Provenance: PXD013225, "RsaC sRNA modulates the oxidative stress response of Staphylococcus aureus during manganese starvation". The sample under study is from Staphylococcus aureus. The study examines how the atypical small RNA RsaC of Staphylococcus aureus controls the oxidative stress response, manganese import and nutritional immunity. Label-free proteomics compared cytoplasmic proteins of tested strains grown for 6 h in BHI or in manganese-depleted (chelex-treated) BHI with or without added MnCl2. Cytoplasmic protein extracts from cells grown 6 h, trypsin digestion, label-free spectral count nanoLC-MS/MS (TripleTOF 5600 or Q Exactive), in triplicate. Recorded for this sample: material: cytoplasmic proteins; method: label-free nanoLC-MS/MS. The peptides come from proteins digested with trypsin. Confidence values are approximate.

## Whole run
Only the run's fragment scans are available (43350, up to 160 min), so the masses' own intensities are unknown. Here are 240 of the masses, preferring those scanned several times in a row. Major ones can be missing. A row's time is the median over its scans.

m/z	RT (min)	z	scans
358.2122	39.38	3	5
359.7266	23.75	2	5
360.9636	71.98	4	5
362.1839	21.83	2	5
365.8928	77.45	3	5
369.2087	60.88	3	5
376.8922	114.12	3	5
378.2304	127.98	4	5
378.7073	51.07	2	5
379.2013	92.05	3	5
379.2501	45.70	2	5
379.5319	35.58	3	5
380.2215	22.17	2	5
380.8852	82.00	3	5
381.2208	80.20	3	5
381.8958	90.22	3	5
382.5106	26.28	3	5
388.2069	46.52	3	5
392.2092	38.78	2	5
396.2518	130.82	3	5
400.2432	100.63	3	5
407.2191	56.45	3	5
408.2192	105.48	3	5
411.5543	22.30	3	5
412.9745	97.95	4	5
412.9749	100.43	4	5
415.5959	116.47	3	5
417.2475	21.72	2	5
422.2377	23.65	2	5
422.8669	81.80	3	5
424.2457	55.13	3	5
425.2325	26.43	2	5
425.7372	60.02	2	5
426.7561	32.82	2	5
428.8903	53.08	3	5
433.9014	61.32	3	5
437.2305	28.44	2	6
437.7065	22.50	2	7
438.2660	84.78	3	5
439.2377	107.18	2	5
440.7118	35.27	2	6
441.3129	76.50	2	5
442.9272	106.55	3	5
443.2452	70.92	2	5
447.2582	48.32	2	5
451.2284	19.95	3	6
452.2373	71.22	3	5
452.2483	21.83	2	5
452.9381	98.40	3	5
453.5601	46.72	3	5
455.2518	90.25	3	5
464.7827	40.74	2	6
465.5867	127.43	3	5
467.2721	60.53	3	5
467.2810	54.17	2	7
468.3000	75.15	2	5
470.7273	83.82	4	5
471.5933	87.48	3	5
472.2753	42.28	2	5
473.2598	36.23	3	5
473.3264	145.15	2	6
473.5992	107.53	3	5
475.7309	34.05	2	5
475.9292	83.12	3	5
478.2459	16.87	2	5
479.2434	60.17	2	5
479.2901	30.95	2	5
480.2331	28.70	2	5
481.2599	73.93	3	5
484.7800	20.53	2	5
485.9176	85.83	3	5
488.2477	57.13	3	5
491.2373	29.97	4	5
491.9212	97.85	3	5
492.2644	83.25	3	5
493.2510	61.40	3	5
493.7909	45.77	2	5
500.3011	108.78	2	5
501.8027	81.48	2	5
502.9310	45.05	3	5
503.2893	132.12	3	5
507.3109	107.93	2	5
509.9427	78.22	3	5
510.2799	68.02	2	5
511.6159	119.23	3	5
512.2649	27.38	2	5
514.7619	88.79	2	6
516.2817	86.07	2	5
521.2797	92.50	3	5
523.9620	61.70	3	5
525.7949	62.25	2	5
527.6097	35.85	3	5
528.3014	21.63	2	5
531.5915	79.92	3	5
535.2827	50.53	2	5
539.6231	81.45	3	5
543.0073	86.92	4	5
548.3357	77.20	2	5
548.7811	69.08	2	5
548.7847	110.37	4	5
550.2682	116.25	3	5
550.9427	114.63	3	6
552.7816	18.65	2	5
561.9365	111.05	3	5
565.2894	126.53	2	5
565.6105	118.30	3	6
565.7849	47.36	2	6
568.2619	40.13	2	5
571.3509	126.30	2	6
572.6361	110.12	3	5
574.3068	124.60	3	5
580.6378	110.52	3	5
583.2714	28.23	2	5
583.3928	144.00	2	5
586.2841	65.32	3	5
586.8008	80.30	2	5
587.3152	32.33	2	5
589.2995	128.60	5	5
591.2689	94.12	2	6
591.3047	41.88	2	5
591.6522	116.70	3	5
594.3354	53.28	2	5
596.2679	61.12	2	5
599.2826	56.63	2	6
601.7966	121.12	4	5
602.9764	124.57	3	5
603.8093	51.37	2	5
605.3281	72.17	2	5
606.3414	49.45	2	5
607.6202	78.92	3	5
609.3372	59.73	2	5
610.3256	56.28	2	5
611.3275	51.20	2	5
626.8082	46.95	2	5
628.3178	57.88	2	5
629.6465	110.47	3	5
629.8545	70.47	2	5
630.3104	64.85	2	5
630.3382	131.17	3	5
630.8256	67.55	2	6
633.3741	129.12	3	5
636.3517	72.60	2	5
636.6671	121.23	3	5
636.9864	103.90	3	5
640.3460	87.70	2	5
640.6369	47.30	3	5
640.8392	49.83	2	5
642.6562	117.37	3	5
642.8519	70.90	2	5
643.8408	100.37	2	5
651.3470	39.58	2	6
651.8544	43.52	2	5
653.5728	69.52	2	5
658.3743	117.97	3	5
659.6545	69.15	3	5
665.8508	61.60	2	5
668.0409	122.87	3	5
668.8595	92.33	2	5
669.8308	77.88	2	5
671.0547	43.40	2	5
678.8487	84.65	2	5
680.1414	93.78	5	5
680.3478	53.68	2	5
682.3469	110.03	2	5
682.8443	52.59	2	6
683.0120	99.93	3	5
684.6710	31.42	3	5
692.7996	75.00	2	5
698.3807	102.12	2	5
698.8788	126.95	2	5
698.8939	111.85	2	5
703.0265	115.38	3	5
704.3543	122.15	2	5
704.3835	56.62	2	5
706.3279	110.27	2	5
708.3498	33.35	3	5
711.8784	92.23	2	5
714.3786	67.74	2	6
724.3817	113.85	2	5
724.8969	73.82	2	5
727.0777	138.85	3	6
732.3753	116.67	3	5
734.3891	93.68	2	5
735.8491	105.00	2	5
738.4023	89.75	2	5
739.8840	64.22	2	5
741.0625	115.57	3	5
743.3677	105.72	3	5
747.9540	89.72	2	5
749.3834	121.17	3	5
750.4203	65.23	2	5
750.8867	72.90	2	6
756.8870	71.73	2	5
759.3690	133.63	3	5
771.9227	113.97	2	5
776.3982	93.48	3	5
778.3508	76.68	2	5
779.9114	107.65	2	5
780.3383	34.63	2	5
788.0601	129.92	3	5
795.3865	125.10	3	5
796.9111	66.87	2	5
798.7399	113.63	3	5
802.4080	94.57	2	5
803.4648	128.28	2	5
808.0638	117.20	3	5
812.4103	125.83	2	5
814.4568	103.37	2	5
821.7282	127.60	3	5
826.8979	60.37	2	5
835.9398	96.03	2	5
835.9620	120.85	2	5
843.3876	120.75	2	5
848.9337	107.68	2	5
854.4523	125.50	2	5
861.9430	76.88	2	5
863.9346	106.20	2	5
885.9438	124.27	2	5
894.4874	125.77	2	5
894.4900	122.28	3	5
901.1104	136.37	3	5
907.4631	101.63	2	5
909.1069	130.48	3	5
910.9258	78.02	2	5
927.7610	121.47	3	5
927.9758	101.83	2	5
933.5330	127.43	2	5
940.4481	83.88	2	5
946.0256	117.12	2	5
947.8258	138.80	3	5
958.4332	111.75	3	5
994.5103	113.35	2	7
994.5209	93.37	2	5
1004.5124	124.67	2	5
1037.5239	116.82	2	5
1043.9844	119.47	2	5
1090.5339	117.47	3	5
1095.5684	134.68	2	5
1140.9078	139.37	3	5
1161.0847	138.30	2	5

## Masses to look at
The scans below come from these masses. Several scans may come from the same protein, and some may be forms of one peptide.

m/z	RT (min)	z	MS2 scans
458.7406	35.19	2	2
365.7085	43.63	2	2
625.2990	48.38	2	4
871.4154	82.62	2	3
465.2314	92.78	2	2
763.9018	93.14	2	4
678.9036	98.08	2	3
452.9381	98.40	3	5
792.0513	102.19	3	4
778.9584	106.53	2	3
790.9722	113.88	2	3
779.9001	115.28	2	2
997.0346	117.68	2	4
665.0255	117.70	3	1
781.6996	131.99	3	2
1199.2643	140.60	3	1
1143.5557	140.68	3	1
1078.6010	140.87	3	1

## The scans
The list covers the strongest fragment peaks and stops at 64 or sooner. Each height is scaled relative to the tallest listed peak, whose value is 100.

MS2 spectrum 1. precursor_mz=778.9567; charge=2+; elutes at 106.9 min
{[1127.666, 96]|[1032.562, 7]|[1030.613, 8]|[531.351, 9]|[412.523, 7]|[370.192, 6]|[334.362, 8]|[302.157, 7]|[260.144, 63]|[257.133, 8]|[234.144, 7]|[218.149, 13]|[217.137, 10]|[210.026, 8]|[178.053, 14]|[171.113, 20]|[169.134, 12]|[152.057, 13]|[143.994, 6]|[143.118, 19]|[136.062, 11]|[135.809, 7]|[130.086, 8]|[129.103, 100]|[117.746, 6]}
Best candidate: AVMKPVEGTILTVAK (90%)
Protein: Uncharacterized protein SAV1226 (SAV1226, Q99UP2)
What each peak is: 129.103 (y1-H2O), 130.086 (y1-NH3), 143.118 (a2), 171.113 (b2), 218.149 (y2), 302.157 (b3), 531.351 (y5), 1030.613 (y10), 1127.666 (y11)

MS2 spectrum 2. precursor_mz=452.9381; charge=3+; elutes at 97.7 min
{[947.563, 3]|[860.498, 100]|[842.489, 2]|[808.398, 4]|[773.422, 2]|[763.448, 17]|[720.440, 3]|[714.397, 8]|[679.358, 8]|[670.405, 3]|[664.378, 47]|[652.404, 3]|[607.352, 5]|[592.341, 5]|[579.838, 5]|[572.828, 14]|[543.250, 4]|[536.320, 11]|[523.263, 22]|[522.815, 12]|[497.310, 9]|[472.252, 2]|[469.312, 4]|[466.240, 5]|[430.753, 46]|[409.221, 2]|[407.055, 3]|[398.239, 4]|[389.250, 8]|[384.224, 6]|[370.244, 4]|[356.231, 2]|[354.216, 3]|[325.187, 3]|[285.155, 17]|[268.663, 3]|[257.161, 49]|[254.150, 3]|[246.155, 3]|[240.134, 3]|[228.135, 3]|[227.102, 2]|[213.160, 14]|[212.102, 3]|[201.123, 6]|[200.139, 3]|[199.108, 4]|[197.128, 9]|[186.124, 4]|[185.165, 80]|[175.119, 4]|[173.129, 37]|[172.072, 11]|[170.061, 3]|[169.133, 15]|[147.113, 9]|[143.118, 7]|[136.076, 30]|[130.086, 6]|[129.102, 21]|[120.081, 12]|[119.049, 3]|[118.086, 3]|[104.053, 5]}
Best candidate: VIGGGLPVGAFGGKK (99%)
Protein: Glutamate-1-semialdehyde 2,1-aminomutase 1 (hemL1, P0C1P8)
What each peak is: 120.081 (imm. F), 129.102 (y1-H2O), 130.086 (y1-NH3), 147.113 (y1), 169.133 (internal PV-CO), 172.072 (internal GGG), 185.165 (a2), 186.124 (internal GK), 197.128 (internal PV), 213.160 (b2), 228.135 (internal IGG), 254.150 (internal PVG), 268.663 (y5(2+)), 285.155 (internal IGGG), 325.187 (internal GGLP), 356.231 (a5), 384.224 (b5), 389.250 (y4), 430.753 (y9(2+)), 469.312 (a6), 472.252 (internal PVGAF), 497.310 (b6), 536.320 (y5), 572.828 (y13(2+)), 607.352 (y6), 664.378 (y7), 763.448 (y8), 860.498 (y9)

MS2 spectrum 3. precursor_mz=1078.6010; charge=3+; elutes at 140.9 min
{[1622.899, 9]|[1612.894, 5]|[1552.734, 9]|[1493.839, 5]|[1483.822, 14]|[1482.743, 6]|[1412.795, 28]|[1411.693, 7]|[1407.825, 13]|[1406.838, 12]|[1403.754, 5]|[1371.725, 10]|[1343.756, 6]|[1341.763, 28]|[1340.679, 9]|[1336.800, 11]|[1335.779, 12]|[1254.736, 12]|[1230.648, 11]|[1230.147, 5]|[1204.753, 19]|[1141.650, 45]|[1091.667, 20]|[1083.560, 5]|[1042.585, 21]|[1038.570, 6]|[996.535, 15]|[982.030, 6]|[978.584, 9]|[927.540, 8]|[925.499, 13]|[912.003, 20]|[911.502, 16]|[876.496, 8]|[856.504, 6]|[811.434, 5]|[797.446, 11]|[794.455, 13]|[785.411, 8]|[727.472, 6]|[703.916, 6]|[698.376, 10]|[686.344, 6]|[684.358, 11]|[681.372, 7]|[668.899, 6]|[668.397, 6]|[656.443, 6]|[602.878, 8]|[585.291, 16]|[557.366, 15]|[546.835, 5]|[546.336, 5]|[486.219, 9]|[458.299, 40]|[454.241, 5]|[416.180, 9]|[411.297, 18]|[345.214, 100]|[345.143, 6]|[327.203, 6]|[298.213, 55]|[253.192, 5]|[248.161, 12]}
Best candidate: AIILPNNKNILMASEQAASIVDAEAVVIPTK (99%)
Protein: Uncharacterized protein SAV1226 (SAV1226, Q99UP2)
What each peak is: 248.161 (y2), 298.213 (b3), 327.203 (y3-H2O), 345.143 (internal SEQ), 345.214 (y3), 411.297 (b4), 416.180 (internal ASEQ), 454.241 (internal PNNK), 458.299 (y4), 546.336 (b10(2+)), 546.835 (b10(2+) 13C), 557.366 (y5), 602.878 (b11(2+)), 656.443 (y6), 668.397 (b12(2+)), 668.899 (b12(2+) 13C), 681.372 (internal PNNKNI), 703.916 (b13(2+)), 727.472 (y7), 797.446 (y16-H2O(2+)), 856.504 (y8), 911.502 (b17(2+)), 912.003 (b17(2+) 13C), 927.540 (y9), 978.584 (b9), 982.030 (b19-NH3(2+)), 1038.570 (b20-NH3(2+)), 1042.585 (y10), 1091.667 (b10), 1141.650 (y11), 1204.753 (b11), 1254.736 (y12), 1335.779 (b12), 1341.763 (y13), 1403.754 (y27-NH3(2+)), 1406.838 (b13), 1412.795 (y14), 1483.822 (y15), 1493.839 (b14), 1622.899 (b15)

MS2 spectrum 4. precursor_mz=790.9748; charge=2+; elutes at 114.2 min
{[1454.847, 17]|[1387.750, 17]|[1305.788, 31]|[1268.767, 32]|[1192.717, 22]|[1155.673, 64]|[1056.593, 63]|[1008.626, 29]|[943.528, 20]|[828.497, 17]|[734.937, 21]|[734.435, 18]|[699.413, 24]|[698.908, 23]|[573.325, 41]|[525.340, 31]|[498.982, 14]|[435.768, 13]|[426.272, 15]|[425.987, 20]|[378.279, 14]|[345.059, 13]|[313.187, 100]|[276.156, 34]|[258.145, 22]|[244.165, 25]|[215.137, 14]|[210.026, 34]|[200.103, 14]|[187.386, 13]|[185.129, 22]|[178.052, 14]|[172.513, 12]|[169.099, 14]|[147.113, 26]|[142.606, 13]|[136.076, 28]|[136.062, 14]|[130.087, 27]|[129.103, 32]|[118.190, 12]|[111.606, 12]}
Best candidate: LAQLVIDRVPSIEK (99%)
Protein: Glutamate-1-semialdehyde 2,1-aminomutase 1 (hemL1, P0C1P8)
What each peak is: 129.103 (y1-H2O), 130.087 (y1-NH3), 147.113 (y1), 185.129 (b2), 200.103 (internal AQ), 258.145 (y2-H2O), 276.156 (y2), 313.187 (b3), 426.272 (b4), 525.340 (b5), 573.325 (y5), 698.908 (y12(2+)), 699.413 (y12(2+) 13C), 734.435 (y13(2+)), 734.937 (y13(2+) 13C), 828.497 (y7), 943.528 (y8), 1008.626 (b9), 1056.593 (y9), 1155.673 (y10), 1192.717 (b11), 1268.767 (y11), 1305.788 (b12)

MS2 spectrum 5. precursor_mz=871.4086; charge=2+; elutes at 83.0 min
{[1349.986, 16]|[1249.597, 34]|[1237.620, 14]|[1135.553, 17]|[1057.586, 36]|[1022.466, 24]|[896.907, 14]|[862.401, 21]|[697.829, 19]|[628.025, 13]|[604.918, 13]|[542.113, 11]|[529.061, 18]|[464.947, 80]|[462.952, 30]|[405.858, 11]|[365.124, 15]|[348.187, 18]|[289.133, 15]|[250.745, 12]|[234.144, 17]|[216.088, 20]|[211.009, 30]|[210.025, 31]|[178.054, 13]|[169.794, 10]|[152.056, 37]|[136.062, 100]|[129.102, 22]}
Best candidate: GFC(cam)KNIESESEINSK (90%)
Protein: Uncharacterized protein SAV1226 (SAV1226, Q99UP2)
What each peak is: 129.102 (y1-H2O), 234.144 (y2), 348.187 (y3), 365.124 (b3), 697.829 (b12(2+)), 862.401 (precursor-H2O(2+)), 1022.466 (y9), 1135.553 (y10), 1249.597 (y11)

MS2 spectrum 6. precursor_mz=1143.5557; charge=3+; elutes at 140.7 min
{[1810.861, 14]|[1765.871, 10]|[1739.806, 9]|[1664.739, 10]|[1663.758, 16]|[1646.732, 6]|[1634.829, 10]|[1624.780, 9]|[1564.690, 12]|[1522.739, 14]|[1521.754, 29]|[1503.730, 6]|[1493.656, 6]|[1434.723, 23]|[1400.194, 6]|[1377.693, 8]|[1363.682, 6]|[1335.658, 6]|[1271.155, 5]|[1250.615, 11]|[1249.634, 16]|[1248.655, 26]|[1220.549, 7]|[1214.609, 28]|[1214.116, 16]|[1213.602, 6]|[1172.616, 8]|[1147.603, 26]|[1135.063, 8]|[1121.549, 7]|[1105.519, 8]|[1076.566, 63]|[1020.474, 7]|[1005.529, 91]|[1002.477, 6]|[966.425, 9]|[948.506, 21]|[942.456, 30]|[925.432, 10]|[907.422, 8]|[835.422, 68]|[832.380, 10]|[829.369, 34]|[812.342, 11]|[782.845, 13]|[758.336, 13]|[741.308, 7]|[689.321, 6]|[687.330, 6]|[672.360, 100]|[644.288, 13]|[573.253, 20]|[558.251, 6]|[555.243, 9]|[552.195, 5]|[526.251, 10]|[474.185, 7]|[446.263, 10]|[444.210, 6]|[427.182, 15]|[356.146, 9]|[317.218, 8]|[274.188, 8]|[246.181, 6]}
Best candidate: QDMSQFGDSLLVIN(deam)DEEIVKVHVHTEYPGK (15%) or FLPTAYNQGMQATSGDQSLKVEQVNGVM(ox)TGIK (10%) or Q(deam)DMSQFGDSLLVINDEEIVKVHVHTEYPGK (10%) or QDMSQFGDSLLVINDEEIVKVHVHTEYPGK picked at isotope +1 (5%)
Protein: Uncharacterized protein SAV1226 (SAV1226, Q99UP2), if the peptide is right
What each peak is under the best match: 1646.732 (b15-H2O), 1664.739 (b15)

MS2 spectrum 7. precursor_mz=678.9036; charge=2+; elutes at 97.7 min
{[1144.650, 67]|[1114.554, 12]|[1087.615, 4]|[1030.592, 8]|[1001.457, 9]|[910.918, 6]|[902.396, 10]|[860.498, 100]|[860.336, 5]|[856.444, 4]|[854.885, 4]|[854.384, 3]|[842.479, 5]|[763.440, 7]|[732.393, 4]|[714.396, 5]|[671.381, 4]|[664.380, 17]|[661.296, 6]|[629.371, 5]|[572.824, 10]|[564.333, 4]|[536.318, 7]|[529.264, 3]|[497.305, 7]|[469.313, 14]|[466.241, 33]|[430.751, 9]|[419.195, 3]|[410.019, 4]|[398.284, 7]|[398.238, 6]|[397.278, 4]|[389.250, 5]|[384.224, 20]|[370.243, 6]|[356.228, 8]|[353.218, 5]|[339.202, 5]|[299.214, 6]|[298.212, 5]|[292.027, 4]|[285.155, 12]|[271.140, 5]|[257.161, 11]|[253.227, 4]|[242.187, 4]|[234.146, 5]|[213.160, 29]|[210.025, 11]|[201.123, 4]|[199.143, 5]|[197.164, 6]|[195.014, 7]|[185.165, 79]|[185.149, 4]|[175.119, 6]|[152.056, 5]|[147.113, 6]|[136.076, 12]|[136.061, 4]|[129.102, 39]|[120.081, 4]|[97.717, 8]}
The same neutral mass as scan 2, at another charge and at about the same time. The peaks in common include scan 2's y1, y4, y5, y7, y8, y9, y9(2+) and y13(2+).
Best candidate: VIGGGLPVGAFGGKK (99%)
Protein: Glutamate-1-semialdehyde 2,1-aminomutase 1 (hemL1, P0C1P8)
What each peak is: 120.081 (imm. F), 129.102 (y1-H2O), 147.113 (y1), 185.165 (a2), 213.160 (b2), 242.187 (a3), 285.155 (internal IGGG), 356.228 (a5), 384.224 (b5), 389.250 (y4), 430.751 (y9(2+)), 469.313 (a6), 497.305 (b6), 536.318 (y5), 572.824 (y13(2+)), 629.371 (y14(2+)), 664.380 (y7), 763.440 (y8), 860.498 (y9), 1030.592 (y11), 1087.615 (y12), 1144.650 (y13)

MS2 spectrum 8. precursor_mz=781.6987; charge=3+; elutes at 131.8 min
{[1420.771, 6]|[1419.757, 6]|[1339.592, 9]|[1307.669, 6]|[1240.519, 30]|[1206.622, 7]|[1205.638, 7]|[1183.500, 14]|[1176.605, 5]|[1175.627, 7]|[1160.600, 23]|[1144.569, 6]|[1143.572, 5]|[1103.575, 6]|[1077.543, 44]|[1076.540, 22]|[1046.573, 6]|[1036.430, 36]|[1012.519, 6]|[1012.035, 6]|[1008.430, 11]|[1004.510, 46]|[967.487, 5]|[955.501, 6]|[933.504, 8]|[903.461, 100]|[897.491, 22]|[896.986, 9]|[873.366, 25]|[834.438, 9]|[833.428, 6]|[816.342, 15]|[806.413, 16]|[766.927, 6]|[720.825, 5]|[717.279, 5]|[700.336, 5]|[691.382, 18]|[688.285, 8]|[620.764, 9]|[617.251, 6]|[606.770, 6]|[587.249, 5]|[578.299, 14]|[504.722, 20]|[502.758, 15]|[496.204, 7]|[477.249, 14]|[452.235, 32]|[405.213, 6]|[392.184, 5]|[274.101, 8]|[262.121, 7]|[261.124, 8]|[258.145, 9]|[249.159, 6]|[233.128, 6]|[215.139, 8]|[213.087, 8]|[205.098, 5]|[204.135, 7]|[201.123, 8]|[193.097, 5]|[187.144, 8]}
Best candidate: VGYHC(cam)AQGYFGVTPDLTC(cam)LGK (99%)
Protein: Glutamate-1-semialdehyde 2,1-aminomutase 1 (hemL1, P0C1P8)
What each peak is: 187.144 (internal LT-CO), 201.123 (internal VT), 204.135 (y2), 205.098 (internal FG), 213.087 (internal PD), 215.139 (internal LT), 258.145 (internal GVT), 405.213 (internal FGVT), 452.235 (y8(2+)), 477.249 (y4), 502.758 (y9(2+)), 578.299 (y5), 587.249 (internal PDLTC(cam)), 617.251 (b5), 620.764 (b11(2+)), 688.285 (b6), 691.382 (y6), 700.336 (internal PDLTC(cam)L), 720.825 (b13(2+)), 806.413 (y7), 816.342 (b7), 873.366 (b8), 903.461 (y8), 1004.510 (y9), 1008.430 (a9), 1036.430 (b9), 1103.575 (y10), 1143.572 (y11-NH3), 1144.569 (y11-NH3 13C), 1160.600 (y11), 1183.500 (b10), 1240.519 (b11), 1307.669 (y12), 1339.592 (b12)

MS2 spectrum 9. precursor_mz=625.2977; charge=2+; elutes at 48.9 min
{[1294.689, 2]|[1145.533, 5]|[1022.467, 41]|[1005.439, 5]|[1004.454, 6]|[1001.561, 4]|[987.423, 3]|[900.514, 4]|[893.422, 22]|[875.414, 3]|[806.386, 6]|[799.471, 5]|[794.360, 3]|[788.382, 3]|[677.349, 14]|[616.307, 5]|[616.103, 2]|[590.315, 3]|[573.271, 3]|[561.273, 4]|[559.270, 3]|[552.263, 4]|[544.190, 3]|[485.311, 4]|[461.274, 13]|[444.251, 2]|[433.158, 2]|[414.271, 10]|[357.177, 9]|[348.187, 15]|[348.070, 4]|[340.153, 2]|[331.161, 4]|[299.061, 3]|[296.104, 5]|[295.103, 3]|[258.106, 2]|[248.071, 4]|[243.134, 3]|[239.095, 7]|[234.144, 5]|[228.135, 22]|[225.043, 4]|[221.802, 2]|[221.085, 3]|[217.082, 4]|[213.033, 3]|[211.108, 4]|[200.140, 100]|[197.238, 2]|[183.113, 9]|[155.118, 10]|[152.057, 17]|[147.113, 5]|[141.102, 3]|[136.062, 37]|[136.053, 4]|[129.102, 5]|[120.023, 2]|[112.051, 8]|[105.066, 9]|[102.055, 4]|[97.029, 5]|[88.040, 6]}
Relative to scan 5, the neutral mass is about 492.22 Da lighter. The peaks in common include that scan's y2, y3 and y9.
Best candidate: NIESESEINSK (99%)
Protein: Uncharacterized protein SAV1226 (SAV1226, Q99UP2)
What each peak is: 102.055 (imm. E), 129.102 (y1-H2O), 147.113 (y1), 200.140 (a2), 211.108 (b2-NH3), 217.082 (internal ES), 228.135 (b2), 234.144 (y2), 243.134 (internal IE), 331.161 (y3-NH3), 340.153 (b3-NH3), 348.187 (y3), 357.177 (b3), 433.158 (internal ESES), 444.251 (y4-NH3), 461.274 (y4), 559.270 (y10-H2O(2+)), 590.315 (y5), 677.349 (y6), 788.382 (y7-H2O), 806.386 (y7), 875.414 (y8-H2O), 893.422 (y8), 1004.454 (y9-H2O), 1005.439 (y9-NH3), 1022.467 (y9)

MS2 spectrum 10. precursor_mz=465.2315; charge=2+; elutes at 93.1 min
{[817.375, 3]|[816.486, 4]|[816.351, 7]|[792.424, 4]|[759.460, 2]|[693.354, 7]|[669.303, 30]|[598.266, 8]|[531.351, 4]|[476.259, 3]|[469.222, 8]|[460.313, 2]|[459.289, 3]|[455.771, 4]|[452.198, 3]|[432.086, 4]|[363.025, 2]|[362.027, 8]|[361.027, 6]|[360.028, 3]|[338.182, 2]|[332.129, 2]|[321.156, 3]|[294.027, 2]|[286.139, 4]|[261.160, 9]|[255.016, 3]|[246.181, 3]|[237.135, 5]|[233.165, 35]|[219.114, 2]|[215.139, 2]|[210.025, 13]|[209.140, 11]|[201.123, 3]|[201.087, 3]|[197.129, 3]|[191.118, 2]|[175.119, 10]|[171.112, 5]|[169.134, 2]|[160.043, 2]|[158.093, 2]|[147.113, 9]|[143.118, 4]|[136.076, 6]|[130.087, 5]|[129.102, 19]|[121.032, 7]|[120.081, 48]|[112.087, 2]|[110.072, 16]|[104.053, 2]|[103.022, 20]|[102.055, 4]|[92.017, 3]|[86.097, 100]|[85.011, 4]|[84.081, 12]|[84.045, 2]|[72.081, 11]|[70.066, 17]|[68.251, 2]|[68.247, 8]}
Best candidate: LFAEMYR (99%)
Protein: Glutamate-1-semialdehyde 2,1-aminomutase 1 (hemL1, P0C1P8)
What each peak is: 84.045 (imm. E-H2O), 86.097 (imm. L/I), 102.055 (imm. E), 104.053 (imm. M), 112.087 (imm. R-NH3), 120.081 (imm. F), 136.076 (imm. Y), 158.093 (y1-NH3), 175.119 (y1), 191.118 (internal FA-CO), 201.087 (internal AE), 219.114 (internal FA), 233.165 (a2), 261.160 (b2), 321.156 (y2-NH3), 332.129 (internal AEM), 338.182 (y2), 452.198 (y3-NH3), 469.222 (y3), 598.266 (y4), 669.303 (y5)

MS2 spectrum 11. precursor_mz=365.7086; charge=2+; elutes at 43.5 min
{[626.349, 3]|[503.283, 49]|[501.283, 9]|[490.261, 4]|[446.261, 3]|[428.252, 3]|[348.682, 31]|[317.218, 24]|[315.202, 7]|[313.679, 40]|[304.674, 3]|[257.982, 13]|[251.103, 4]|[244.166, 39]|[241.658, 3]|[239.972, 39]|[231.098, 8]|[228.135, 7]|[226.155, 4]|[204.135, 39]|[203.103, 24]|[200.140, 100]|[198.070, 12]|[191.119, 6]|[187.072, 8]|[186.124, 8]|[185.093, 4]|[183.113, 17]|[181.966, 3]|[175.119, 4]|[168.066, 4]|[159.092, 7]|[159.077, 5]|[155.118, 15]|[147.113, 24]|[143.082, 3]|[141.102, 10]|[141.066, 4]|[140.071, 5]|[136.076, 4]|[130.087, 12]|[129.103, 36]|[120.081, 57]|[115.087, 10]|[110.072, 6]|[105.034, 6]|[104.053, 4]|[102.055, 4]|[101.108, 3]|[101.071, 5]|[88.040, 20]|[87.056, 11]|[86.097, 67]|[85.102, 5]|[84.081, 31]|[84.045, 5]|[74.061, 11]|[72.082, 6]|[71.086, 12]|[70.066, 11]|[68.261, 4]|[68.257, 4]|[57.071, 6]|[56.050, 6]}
Best candidate: NIGELGK (99%)
Protein: Uncharacterized protein SAV1226 (SAV1226, Q99UP2)
What each peak is: 84.045 (imm. E-H2O), 84.081 (imm. K-NH3), 86.097 (imm. L/I), 87.056 (a1), 101.108 (imm. K), 102.055 (imm. E), 129.103 (y1-H2O), 130.087 (y1-NH3), 147.113 (y1), 186.124 (y2-H2O), 200.140 (a2), 204.135 (y2), 228.135 (b2), 317.218 (y3), 428.252 (y4-H2O), 446.261 (y4), 503.283 (y5)

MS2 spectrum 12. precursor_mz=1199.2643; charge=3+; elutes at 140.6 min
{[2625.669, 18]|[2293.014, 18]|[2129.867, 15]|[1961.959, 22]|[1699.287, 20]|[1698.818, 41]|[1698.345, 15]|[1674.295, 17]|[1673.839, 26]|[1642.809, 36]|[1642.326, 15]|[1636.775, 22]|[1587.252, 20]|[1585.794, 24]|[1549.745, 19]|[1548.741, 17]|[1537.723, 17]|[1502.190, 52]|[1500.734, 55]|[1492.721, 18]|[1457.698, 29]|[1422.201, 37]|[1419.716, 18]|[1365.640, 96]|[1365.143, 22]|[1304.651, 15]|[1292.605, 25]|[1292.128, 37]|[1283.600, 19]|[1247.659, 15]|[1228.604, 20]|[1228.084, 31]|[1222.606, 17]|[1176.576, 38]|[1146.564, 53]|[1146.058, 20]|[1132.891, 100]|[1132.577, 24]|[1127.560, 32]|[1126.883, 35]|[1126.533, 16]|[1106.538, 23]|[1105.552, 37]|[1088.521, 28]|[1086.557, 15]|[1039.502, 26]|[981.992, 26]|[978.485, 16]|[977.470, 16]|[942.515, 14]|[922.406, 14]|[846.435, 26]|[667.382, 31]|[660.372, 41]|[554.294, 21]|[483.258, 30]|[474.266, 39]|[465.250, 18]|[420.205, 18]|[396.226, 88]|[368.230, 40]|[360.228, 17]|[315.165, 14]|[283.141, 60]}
Best candidate: SIPQGISALFQYDVDATLEENKAQMADSVNNVK (98%)
Protein: Uncharacterized protein SAV1226 (SAV1226, Q99UP2)
What each peak is: 283.141 (internal PQG), 360.228 (y3), 396.226 (internal IPQG), 465.250 (b5-H2O), 474.266 (y4), 483.258 (b5), 554.294 (internal PQGISA), 660.372 (y6), 846.435 (y8), 977.470 (y9), 1088.521 (y20(2+)), 1105.552 (y10), 1146.058 (y21(2+)), 1146.564 (y21(2+) 13C), 1176.576 (y11), 1304.651 (y12), 1365.143 (y24(2+)), 1500.734 (y27(2+)), 1548.741 (y28-NH3(2+)), 1585.794 (y29(2+)), 1698.345 (y31(2+)), 1961.959 (y18)

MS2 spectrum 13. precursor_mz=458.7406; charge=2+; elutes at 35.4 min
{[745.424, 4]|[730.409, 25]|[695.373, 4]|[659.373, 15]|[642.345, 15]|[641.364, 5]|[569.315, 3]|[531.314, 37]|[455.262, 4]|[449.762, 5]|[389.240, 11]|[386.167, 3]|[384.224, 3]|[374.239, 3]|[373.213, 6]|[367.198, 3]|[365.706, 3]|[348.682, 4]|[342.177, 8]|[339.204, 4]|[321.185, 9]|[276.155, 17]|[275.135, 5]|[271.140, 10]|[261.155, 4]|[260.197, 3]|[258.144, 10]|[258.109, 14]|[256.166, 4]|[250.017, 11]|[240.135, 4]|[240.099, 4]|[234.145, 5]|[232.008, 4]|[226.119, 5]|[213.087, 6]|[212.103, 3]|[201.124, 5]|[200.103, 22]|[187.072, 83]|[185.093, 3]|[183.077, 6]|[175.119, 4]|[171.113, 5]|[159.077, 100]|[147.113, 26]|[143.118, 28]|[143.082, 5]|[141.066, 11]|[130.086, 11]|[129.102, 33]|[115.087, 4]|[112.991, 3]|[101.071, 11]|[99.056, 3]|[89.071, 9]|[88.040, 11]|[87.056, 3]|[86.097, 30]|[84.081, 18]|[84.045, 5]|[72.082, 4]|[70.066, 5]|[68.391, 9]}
Best candidate: DAAQAAIEK (99%)
Protein: Uncharacterized protein SAV1226 (SAV1226, Q99UP2)
What each peak is: 84.045 (imm. E-H2O), 84.081 (imm. K-NH3), 86.097 (imm. L/I), 88.040 (a1), 101.071 (imm. Q), 115.087 (internal AA-CO), 129.102 (y1-H2O), 130.086 (y1-NH3), 143.082 (internal AA), 147.113 (y1), 159.077 (a2), 187.072 (b2), 200.103 (internal AQ), 240.099 (b3-H2O), 256.166 (internal AAI), 258.109 (b3), 258.144 (y2-H2O), 271.140 (internal AAQ), 276.155 (y2), 321.185 (y6-H2O(2+)), 342.177 (internal AAQA), 365.706 (y7(2+)), 384.224 (internal QAAI), 386.167 (b4), 389.240 (y3), 531.314 (y5), 641.364 (y6-H2O), 642.345 (y6-NH3), 659.373 (y6), 730.409 (y7)

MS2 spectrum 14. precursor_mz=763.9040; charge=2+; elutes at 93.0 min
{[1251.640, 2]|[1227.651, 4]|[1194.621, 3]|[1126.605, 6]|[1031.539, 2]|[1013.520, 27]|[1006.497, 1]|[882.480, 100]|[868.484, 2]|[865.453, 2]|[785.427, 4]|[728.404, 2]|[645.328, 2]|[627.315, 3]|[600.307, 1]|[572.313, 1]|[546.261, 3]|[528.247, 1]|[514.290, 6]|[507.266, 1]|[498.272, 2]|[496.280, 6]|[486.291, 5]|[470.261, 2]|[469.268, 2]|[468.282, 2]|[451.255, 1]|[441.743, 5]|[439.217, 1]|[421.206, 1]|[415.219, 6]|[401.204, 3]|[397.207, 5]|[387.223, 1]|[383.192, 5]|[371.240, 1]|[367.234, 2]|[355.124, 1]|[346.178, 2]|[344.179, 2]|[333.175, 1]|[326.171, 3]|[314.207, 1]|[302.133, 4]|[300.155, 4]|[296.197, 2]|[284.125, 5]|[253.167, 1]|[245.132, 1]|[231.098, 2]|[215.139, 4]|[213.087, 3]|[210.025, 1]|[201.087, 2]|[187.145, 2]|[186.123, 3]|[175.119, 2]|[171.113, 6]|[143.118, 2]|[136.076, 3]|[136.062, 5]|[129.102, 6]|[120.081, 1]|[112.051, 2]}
Best candidate: VAETLMPGGVNSPVR (99%)
Protein: Glutamate-1-semialdehyde 2,1-aminomutase 1 (hemL1, P0C1P8)
What each peak is: 143.118 (a2), 171.113 (b2), 175.119 (y1), 187.145 (internal TL-CO), 201.087 (internal AE), 213.087 (internal ET-H2O), 215.139 (internal TL), 231.098 (internal ET), 245.132 (internal LM), 284.125 (internal AET-H2O), 300.155 (b3), 302.133 (internal AET), 326.171 (internal ETL-H2O), 344.179 (internal ETL), 346.178 (internal TLM), 371.240 (y3), 383.192 (b4-H2O), 401.204 (b4), 415.219 (internal AETL), 441.743 (y9(2+)), 486.291 (a5), 496.280 (b5-H2O), 507.266 (y10(2+)), 514.290 (b5), 572.313 (y5), 627.315 (b6-H2O), 645.328 (b6), 728.404 (y7), 785.427 (y8), 865.453 (y9-NH3), 882.480 (y9), 1013.520 (y10), 1126.605 (y11), 1227.651 (y12)

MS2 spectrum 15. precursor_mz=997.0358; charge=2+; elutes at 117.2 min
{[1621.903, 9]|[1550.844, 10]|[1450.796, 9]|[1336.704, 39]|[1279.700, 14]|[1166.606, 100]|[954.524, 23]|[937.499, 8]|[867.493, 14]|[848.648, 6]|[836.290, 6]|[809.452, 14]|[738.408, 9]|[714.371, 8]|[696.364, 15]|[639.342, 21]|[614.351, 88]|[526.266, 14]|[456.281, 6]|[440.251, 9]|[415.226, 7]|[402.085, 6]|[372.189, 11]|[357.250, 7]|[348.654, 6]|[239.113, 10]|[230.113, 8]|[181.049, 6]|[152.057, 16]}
Best candidate: AGSGVATLGLPDSPGVPEGIAK (90%)
Protein: Glutamate-1-semialdehyde 2,1-aminomutase 1 (hemL1, P0C1P8)
What each peak is: 372.189 (b5), 526.266 (b7-H2O), 614.351 (y6), 639.342 (b8-H2O), 696.364 (b9-H2O), 714.371 (b9), 809.452 (b10-H2O), 867.493 (y9), 937.499 (y10-NH3), 954.524 (y10), 1166.606 (y12), 1279.700 (y13), 1336.704 (y14), 1550.844 (y16), 1621.903 (y17)

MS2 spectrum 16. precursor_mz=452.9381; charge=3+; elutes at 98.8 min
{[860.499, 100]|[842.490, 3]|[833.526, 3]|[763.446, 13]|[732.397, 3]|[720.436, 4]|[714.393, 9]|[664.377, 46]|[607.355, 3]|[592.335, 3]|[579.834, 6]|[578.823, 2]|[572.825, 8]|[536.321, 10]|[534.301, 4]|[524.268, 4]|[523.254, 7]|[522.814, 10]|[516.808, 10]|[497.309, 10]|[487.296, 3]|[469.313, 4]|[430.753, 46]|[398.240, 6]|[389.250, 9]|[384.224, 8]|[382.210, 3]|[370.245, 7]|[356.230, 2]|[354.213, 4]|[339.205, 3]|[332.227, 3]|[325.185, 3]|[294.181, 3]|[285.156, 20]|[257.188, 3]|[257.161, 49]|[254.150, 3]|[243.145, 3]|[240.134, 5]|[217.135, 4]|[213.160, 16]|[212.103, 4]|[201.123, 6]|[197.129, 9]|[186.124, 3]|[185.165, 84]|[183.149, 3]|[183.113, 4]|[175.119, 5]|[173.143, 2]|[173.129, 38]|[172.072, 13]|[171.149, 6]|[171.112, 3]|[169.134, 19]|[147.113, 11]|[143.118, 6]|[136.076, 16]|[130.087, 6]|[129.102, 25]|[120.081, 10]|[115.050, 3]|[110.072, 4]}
Same precursor as scan 2. The peaks in common include that scan's y4, y5, y6, y7, y8, y9, y9(2+) and y13(2+).
Best candidate: VIGGGLPVGAFGGKK (99%)
Protein: Glutamate-1-semialdehyde 2,1-aminomutase 1 (hemL1, P0C1P8)
What each peak is: 115.050 (internal GG), 120.081 (imm. F), 129.102 (y1-H2O), 130.087 (y1-NH3), 143.118 (internal IG-CO), 147.113 (y1), 169.134 (internal PV-CO), 171.112 (internal IG), 172.072 (internal GGG), 185.165 (a2), 186.124 (internal GK), 197.129 (internal PV), 213.160 (b2), 243.145 (internal GGK), 254.150 (internal PVG), 285.156 (internal IGGG), 325.185 (internal GGLP), 332.227 (y3), 356.230 (a5), 384.224 (b5), 389.250 (y4), 430.753 (y9(2+)), 469.313 (a6), 487.296 (y10(2+)), 497.309 (b6), 536.321 (y5), 572.825 (y13(2+)), 607.355 (y6), 664.377 (y7), 763.446 (y8), 860.499 (y9)

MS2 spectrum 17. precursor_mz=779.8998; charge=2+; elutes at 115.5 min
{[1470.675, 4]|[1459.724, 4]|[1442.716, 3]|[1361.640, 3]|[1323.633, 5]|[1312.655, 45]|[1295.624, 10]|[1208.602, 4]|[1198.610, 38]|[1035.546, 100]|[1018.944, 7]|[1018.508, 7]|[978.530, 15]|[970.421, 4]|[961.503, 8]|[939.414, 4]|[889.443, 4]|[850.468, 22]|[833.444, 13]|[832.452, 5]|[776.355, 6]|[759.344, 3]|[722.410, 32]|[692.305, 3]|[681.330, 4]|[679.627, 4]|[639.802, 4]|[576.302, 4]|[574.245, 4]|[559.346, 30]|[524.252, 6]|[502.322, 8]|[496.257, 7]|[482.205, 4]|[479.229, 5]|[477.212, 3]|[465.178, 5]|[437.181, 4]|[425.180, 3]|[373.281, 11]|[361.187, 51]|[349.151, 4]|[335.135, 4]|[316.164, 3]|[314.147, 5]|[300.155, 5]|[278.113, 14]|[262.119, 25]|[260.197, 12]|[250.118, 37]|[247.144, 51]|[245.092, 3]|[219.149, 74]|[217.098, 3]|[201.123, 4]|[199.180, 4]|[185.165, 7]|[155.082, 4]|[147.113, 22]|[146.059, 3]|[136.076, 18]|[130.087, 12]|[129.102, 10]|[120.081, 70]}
Best candidate: VFNYGQQYGELIK (99%)
Protein: Uncharacterized protein SAV1226 (SAV1226, Q99UP2)
What each peak is: 120.081 (imm. F), 129.102 (y1-H2O), 130.087 (y1-NH3), 136.076 (imm. Y), 147.113 (y1), 219.149 (a2), 247.144 (b2), 250.118 (internal NY-CO), 260.197 (y2), 262.119 (internal FN), 278.113 (internal NY), 300.155 (internal GEL), 314.147 (internal GQQ), 335.135 (internal NYG), 349.151 (internal YGQ), 361.187 (b3), 373.281 (y3), 425.180 (internal FNY), 477.212 (internal YGQQ), 482.205 (internal FNYG), 496.257 (a4), 502.322 (y4), 524.252 (b4), 559.346 (y5), 692.305 (b6-NH3), 722.410 (y6), 832.452 (y7-H2O), 833.444 (y7-NH3), 850.468 (y7), 961.503 (y8-NH3), 978.530 (y8), 1035.546 (y9), 1198.610 (y10), 1295.624 (y11-NH3), 1312.655 (y11), 1459.724 (y12)

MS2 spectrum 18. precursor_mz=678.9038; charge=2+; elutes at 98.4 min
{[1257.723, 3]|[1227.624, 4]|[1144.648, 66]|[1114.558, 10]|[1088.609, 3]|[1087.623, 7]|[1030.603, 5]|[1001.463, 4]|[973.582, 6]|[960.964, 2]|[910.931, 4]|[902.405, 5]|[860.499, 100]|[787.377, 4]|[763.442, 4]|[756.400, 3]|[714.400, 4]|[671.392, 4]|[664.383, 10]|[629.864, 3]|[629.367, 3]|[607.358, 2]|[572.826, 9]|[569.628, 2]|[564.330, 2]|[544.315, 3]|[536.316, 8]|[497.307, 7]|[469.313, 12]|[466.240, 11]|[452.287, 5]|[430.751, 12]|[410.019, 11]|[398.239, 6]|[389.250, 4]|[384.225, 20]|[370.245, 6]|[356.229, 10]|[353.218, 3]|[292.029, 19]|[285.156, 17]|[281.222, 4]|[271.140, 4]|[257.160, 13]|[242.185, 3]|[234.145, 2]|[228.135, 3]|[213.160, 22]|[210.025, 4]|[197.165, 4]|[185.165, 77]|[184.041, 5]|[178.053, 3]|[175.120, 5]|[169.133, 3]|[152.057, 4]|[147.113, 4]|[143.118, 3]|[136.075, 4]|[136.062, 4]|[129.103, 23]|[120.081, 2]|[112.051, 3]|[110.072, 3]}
Same precursor as scan 7. Shared peaks include scan 7's y8, y9, y9(2+), y11, y12, y13, y13(2+) and y14(2+).
Best candidate: VIGGGLPVGAFGGKK (99%)
Protein: Glutamate-1-semialdehyde 2,1-aminomutase 1 (hemL1, P0C1P8)
What each peak is: 120.081 (imm. F), 129.103 (y1-H2O), 147.113 (y1), 185.165 (a2), 213.160 (b2), 228.135 (internal IGG), 242.185 (a3), 285.156 (internal IGGG), 356.229 (a5), 384.225 (b5), 389.250 (y4), 430.751 (y9(2+)), 469.313 (a6), 497.307 (b6), 536.316 (y5), 544.315 (y12(2+)), 572.826 (y13(2+)), 607.358 (y6), 629.367 (y14(2+)), 629.864 (y14(2+) 13C), 664.383 (y7), 763.442 (y8), 860.499 (y9), 973.582 (y10), 1030.603 (y11), 1087.623 (y12), 1144.648 (y13), 1257.723 (y14)

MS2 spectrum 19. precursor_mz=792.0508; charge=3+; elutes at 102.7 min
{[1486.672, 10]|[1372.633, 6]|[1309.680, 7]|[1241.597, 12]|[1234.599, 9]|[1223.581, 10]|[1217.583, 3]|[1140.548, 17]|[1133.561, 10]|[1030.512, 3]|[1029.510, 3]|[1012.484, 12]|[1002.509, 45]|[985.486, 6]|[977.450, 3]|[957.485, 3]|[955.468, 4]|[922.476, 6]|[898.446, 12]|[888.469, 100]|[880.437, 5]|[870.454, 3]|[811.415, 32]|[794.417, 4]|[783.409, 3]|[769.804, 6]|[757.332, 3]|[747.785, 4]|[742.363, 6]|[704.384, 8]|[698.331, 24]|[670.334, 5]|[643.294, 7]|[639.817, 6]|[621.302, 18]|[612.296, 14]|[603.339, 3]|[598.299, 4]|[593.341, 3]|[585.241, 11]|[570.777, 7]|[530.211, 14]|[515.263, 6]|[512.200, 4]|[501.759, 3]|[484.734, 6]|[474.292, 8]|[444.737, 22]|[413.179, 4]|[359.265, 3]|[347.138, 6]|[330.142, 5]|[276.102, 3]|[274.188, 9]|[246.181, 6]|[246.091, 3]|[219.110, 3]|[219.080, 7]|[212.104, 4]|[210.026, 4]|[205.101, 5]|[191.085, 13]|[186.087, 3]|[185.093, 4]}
Best candidate: SMGATHIISGGQTMNPSTEDIVK (99%)
Protein: Uncharacterized protein SAV1226 (SAV1226, Q99UP2)
What each peak is: 185.093 (internal PS), 186.087 (internal GQ), 191.085 (a2), 212.104 (internal NP), 219.080 (b2), 246.091 (internal MN), 246.181 (y2), 276.102 (b3), 330.142 (internal SGGQ), 347.138 (b4), 359.265 (y3), 444.737 (y8(2+)), 474.292 (y4), 501.759 (y9(2+)), 530.211 (internal PSTED), 570.777 (b12(2+)), 585.241 (b6), 603.339 (y5), 612.296 (b13-H2O(2+)), 621.302 (b13(2+)), 643.294 (internal PSTEDI), 670.334 (a7), 698.331 (b7), 704.384 (y6), 811.415 (b8), 870.454 (y8-H2O), 880.437 (b9-H2O), 888.469 (y8), 898.446 (b9), 955.468 (b10), 985.486 (y9-NH3), 1002.509 (y9), 1012.484 (b11), 1133.561 (y10), 1140.548 (b12), 1217.583 (y11-NH3), 1223.581 (b13-H2O), 1234.599 (y11), 1241.597 (b13), 1372.633 (b14), 1486.672 (b15)

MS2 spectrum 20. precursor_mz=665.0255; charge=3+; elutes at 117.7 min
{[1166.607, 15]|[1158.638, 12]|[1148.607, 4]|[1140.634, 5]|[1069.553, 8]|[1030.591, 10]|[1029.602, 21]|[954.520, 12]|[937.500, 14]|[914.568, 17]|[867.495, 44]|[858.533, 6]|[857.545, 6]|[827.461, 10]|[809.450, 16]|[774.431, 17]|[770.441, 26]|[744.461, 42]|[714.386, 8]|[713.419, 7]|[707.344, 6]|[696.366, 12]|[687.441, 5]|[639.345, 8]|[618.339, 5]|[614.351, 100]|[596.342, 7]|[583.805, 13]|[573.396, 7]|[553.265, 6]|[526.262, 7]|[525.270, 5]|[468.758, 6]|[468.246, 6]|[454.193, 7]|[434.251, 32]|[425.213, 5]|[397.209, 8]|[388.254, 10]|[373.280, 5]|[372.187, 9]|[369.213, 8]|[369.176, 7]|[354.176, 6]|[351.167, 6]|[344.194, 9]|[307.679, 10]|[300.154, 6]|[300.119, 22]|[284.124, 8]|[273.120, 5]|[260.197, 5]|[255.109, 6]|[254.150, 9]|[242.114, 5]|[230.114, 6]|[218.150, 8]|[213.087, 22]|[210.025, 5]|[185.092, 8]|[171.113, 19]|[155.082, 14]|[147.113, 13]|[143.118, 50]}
Same neutral mass as scan 15, in a different charge state. Recurring here: scan 15's b5, b9, y6, y9, y10 and y12.
Best candidate: AGSGVATLGLPDSPGVPEGIAK (99%)
Protein: Glutamate-1-semialdehyde 2,1-aminomutase 1 (hemL1, P0C1P8)
What each peak is: 143.118 (internal VA-CO), 147.113 (y1), 155.082 (internal PG), 171.113 (internal VA), 185.092 (internal SP), 213.087 (internal PD), 218.150 (y2), 242.114 (internal SPG), 254.150 (internal PGV), 255.109 (b4-H2O), 273.120 (b4), 284.124 (internal PEG), 300.119 (internal PDS), 300.154 (internal EGI), 307.679 (y6(2+)), 344.194 (a5), 354.176 (b5-H2O), 372.187 (b5), 388.254 (y4), 397.209 (internal PEGI), 425.213 (b6-H2O), 434.251 (y9(2+)), 454.193 (internal PDSPG), 468.246 (internal PEGIA), 468.758 (y10-H2O(2+)), 526.262 (b7-H2O), 553.265 (internal PDSPGV), 583.805 (y12(2+)), 596.342 (y6-H2O), 614.351 (y6), 639.345 (b8-H2O), 696.366 (b9-H2O), 713.419 (y7), 714.386 (b9), 770.441 (y8), 809.450 (b10-H2O), 827.461 (b10), 867.495 (y9), 937.500 (y10-NH3), 954.520 (y10), 1069.553 (y11), 1166.607 (y12)

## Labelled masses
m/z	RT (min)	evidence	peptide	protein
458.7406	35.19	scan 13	DAAQAAIEK	SAV1226
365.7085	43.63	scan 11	NIGELGK	SAV1226
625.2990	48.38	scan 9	NIESESEINSK	SAV1226
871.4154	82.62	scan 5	GFC(cam)KNIESESEINSK	SAV1226
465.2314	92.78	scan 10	LFAEMYR	hemL1
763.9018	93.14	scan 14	VAETLMPGGVNSPVR	hemL1
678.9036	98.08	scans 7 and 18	VIGGGLPVGAFGGKK	hemL1
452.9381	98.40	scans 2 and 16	VIGGGLPVGAFGGKK	hemL1
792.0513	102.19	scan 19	SMGATHIISGGQTMNPSTEDIVK	SAV1226
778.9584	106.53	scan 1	AVMKPVEGTILTVAK	SAV1226
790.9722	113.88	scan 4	LAQLVIDRVPSIEK	hemL1
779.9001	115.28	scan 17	VFNYGQQYGELIK	SAV1226
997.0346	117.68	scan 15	AGSGVATLGLPDSPGVPEGIAK	hemL1
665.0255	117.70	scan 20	AGSGVATLGLPDSPGVPEGIAK	hemL1
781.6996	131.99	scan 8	VGYHC(cam)AQGYFGVTPDLTC(cam)LGK	hemL1
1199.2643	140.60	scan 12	SIPQGISALFQYDVDATLEENKAQMADSVNNVK	SAV1226
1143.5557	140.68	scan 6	QDMSQFGDSLLVIN(deam)DEEIVKVHVHTEYPGK (only a guess)	SAV1226, if the peptide is right
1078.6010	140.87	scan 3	AIILPNNKNILMASEQAASIVDAEAVVIPTK	SAV1226

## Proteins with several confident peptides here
- Scans 1, 3, 5, 9, 11, 12, 13, 17 and 19: 9 peptides of Uncharacterized protein SAV1226 (SAV1226, Q99UP2). These scans cover residues 63-69, 93-107, 123-146, 291-303, 350-372 and 382-445 of its 548 residues. Scan 6 may belong here too.
- Scans 2, 4, 7, 8, 10, 14, 15, 16, 18 and 20: 6 peptides of Glutamate-1-semialdehyde 2,1-aminomutase 1 (hemL1, P0C1P8). These scans cover residues 12-26, 97-110, 155-176, 247-282 and 378-384 of its 428 residues.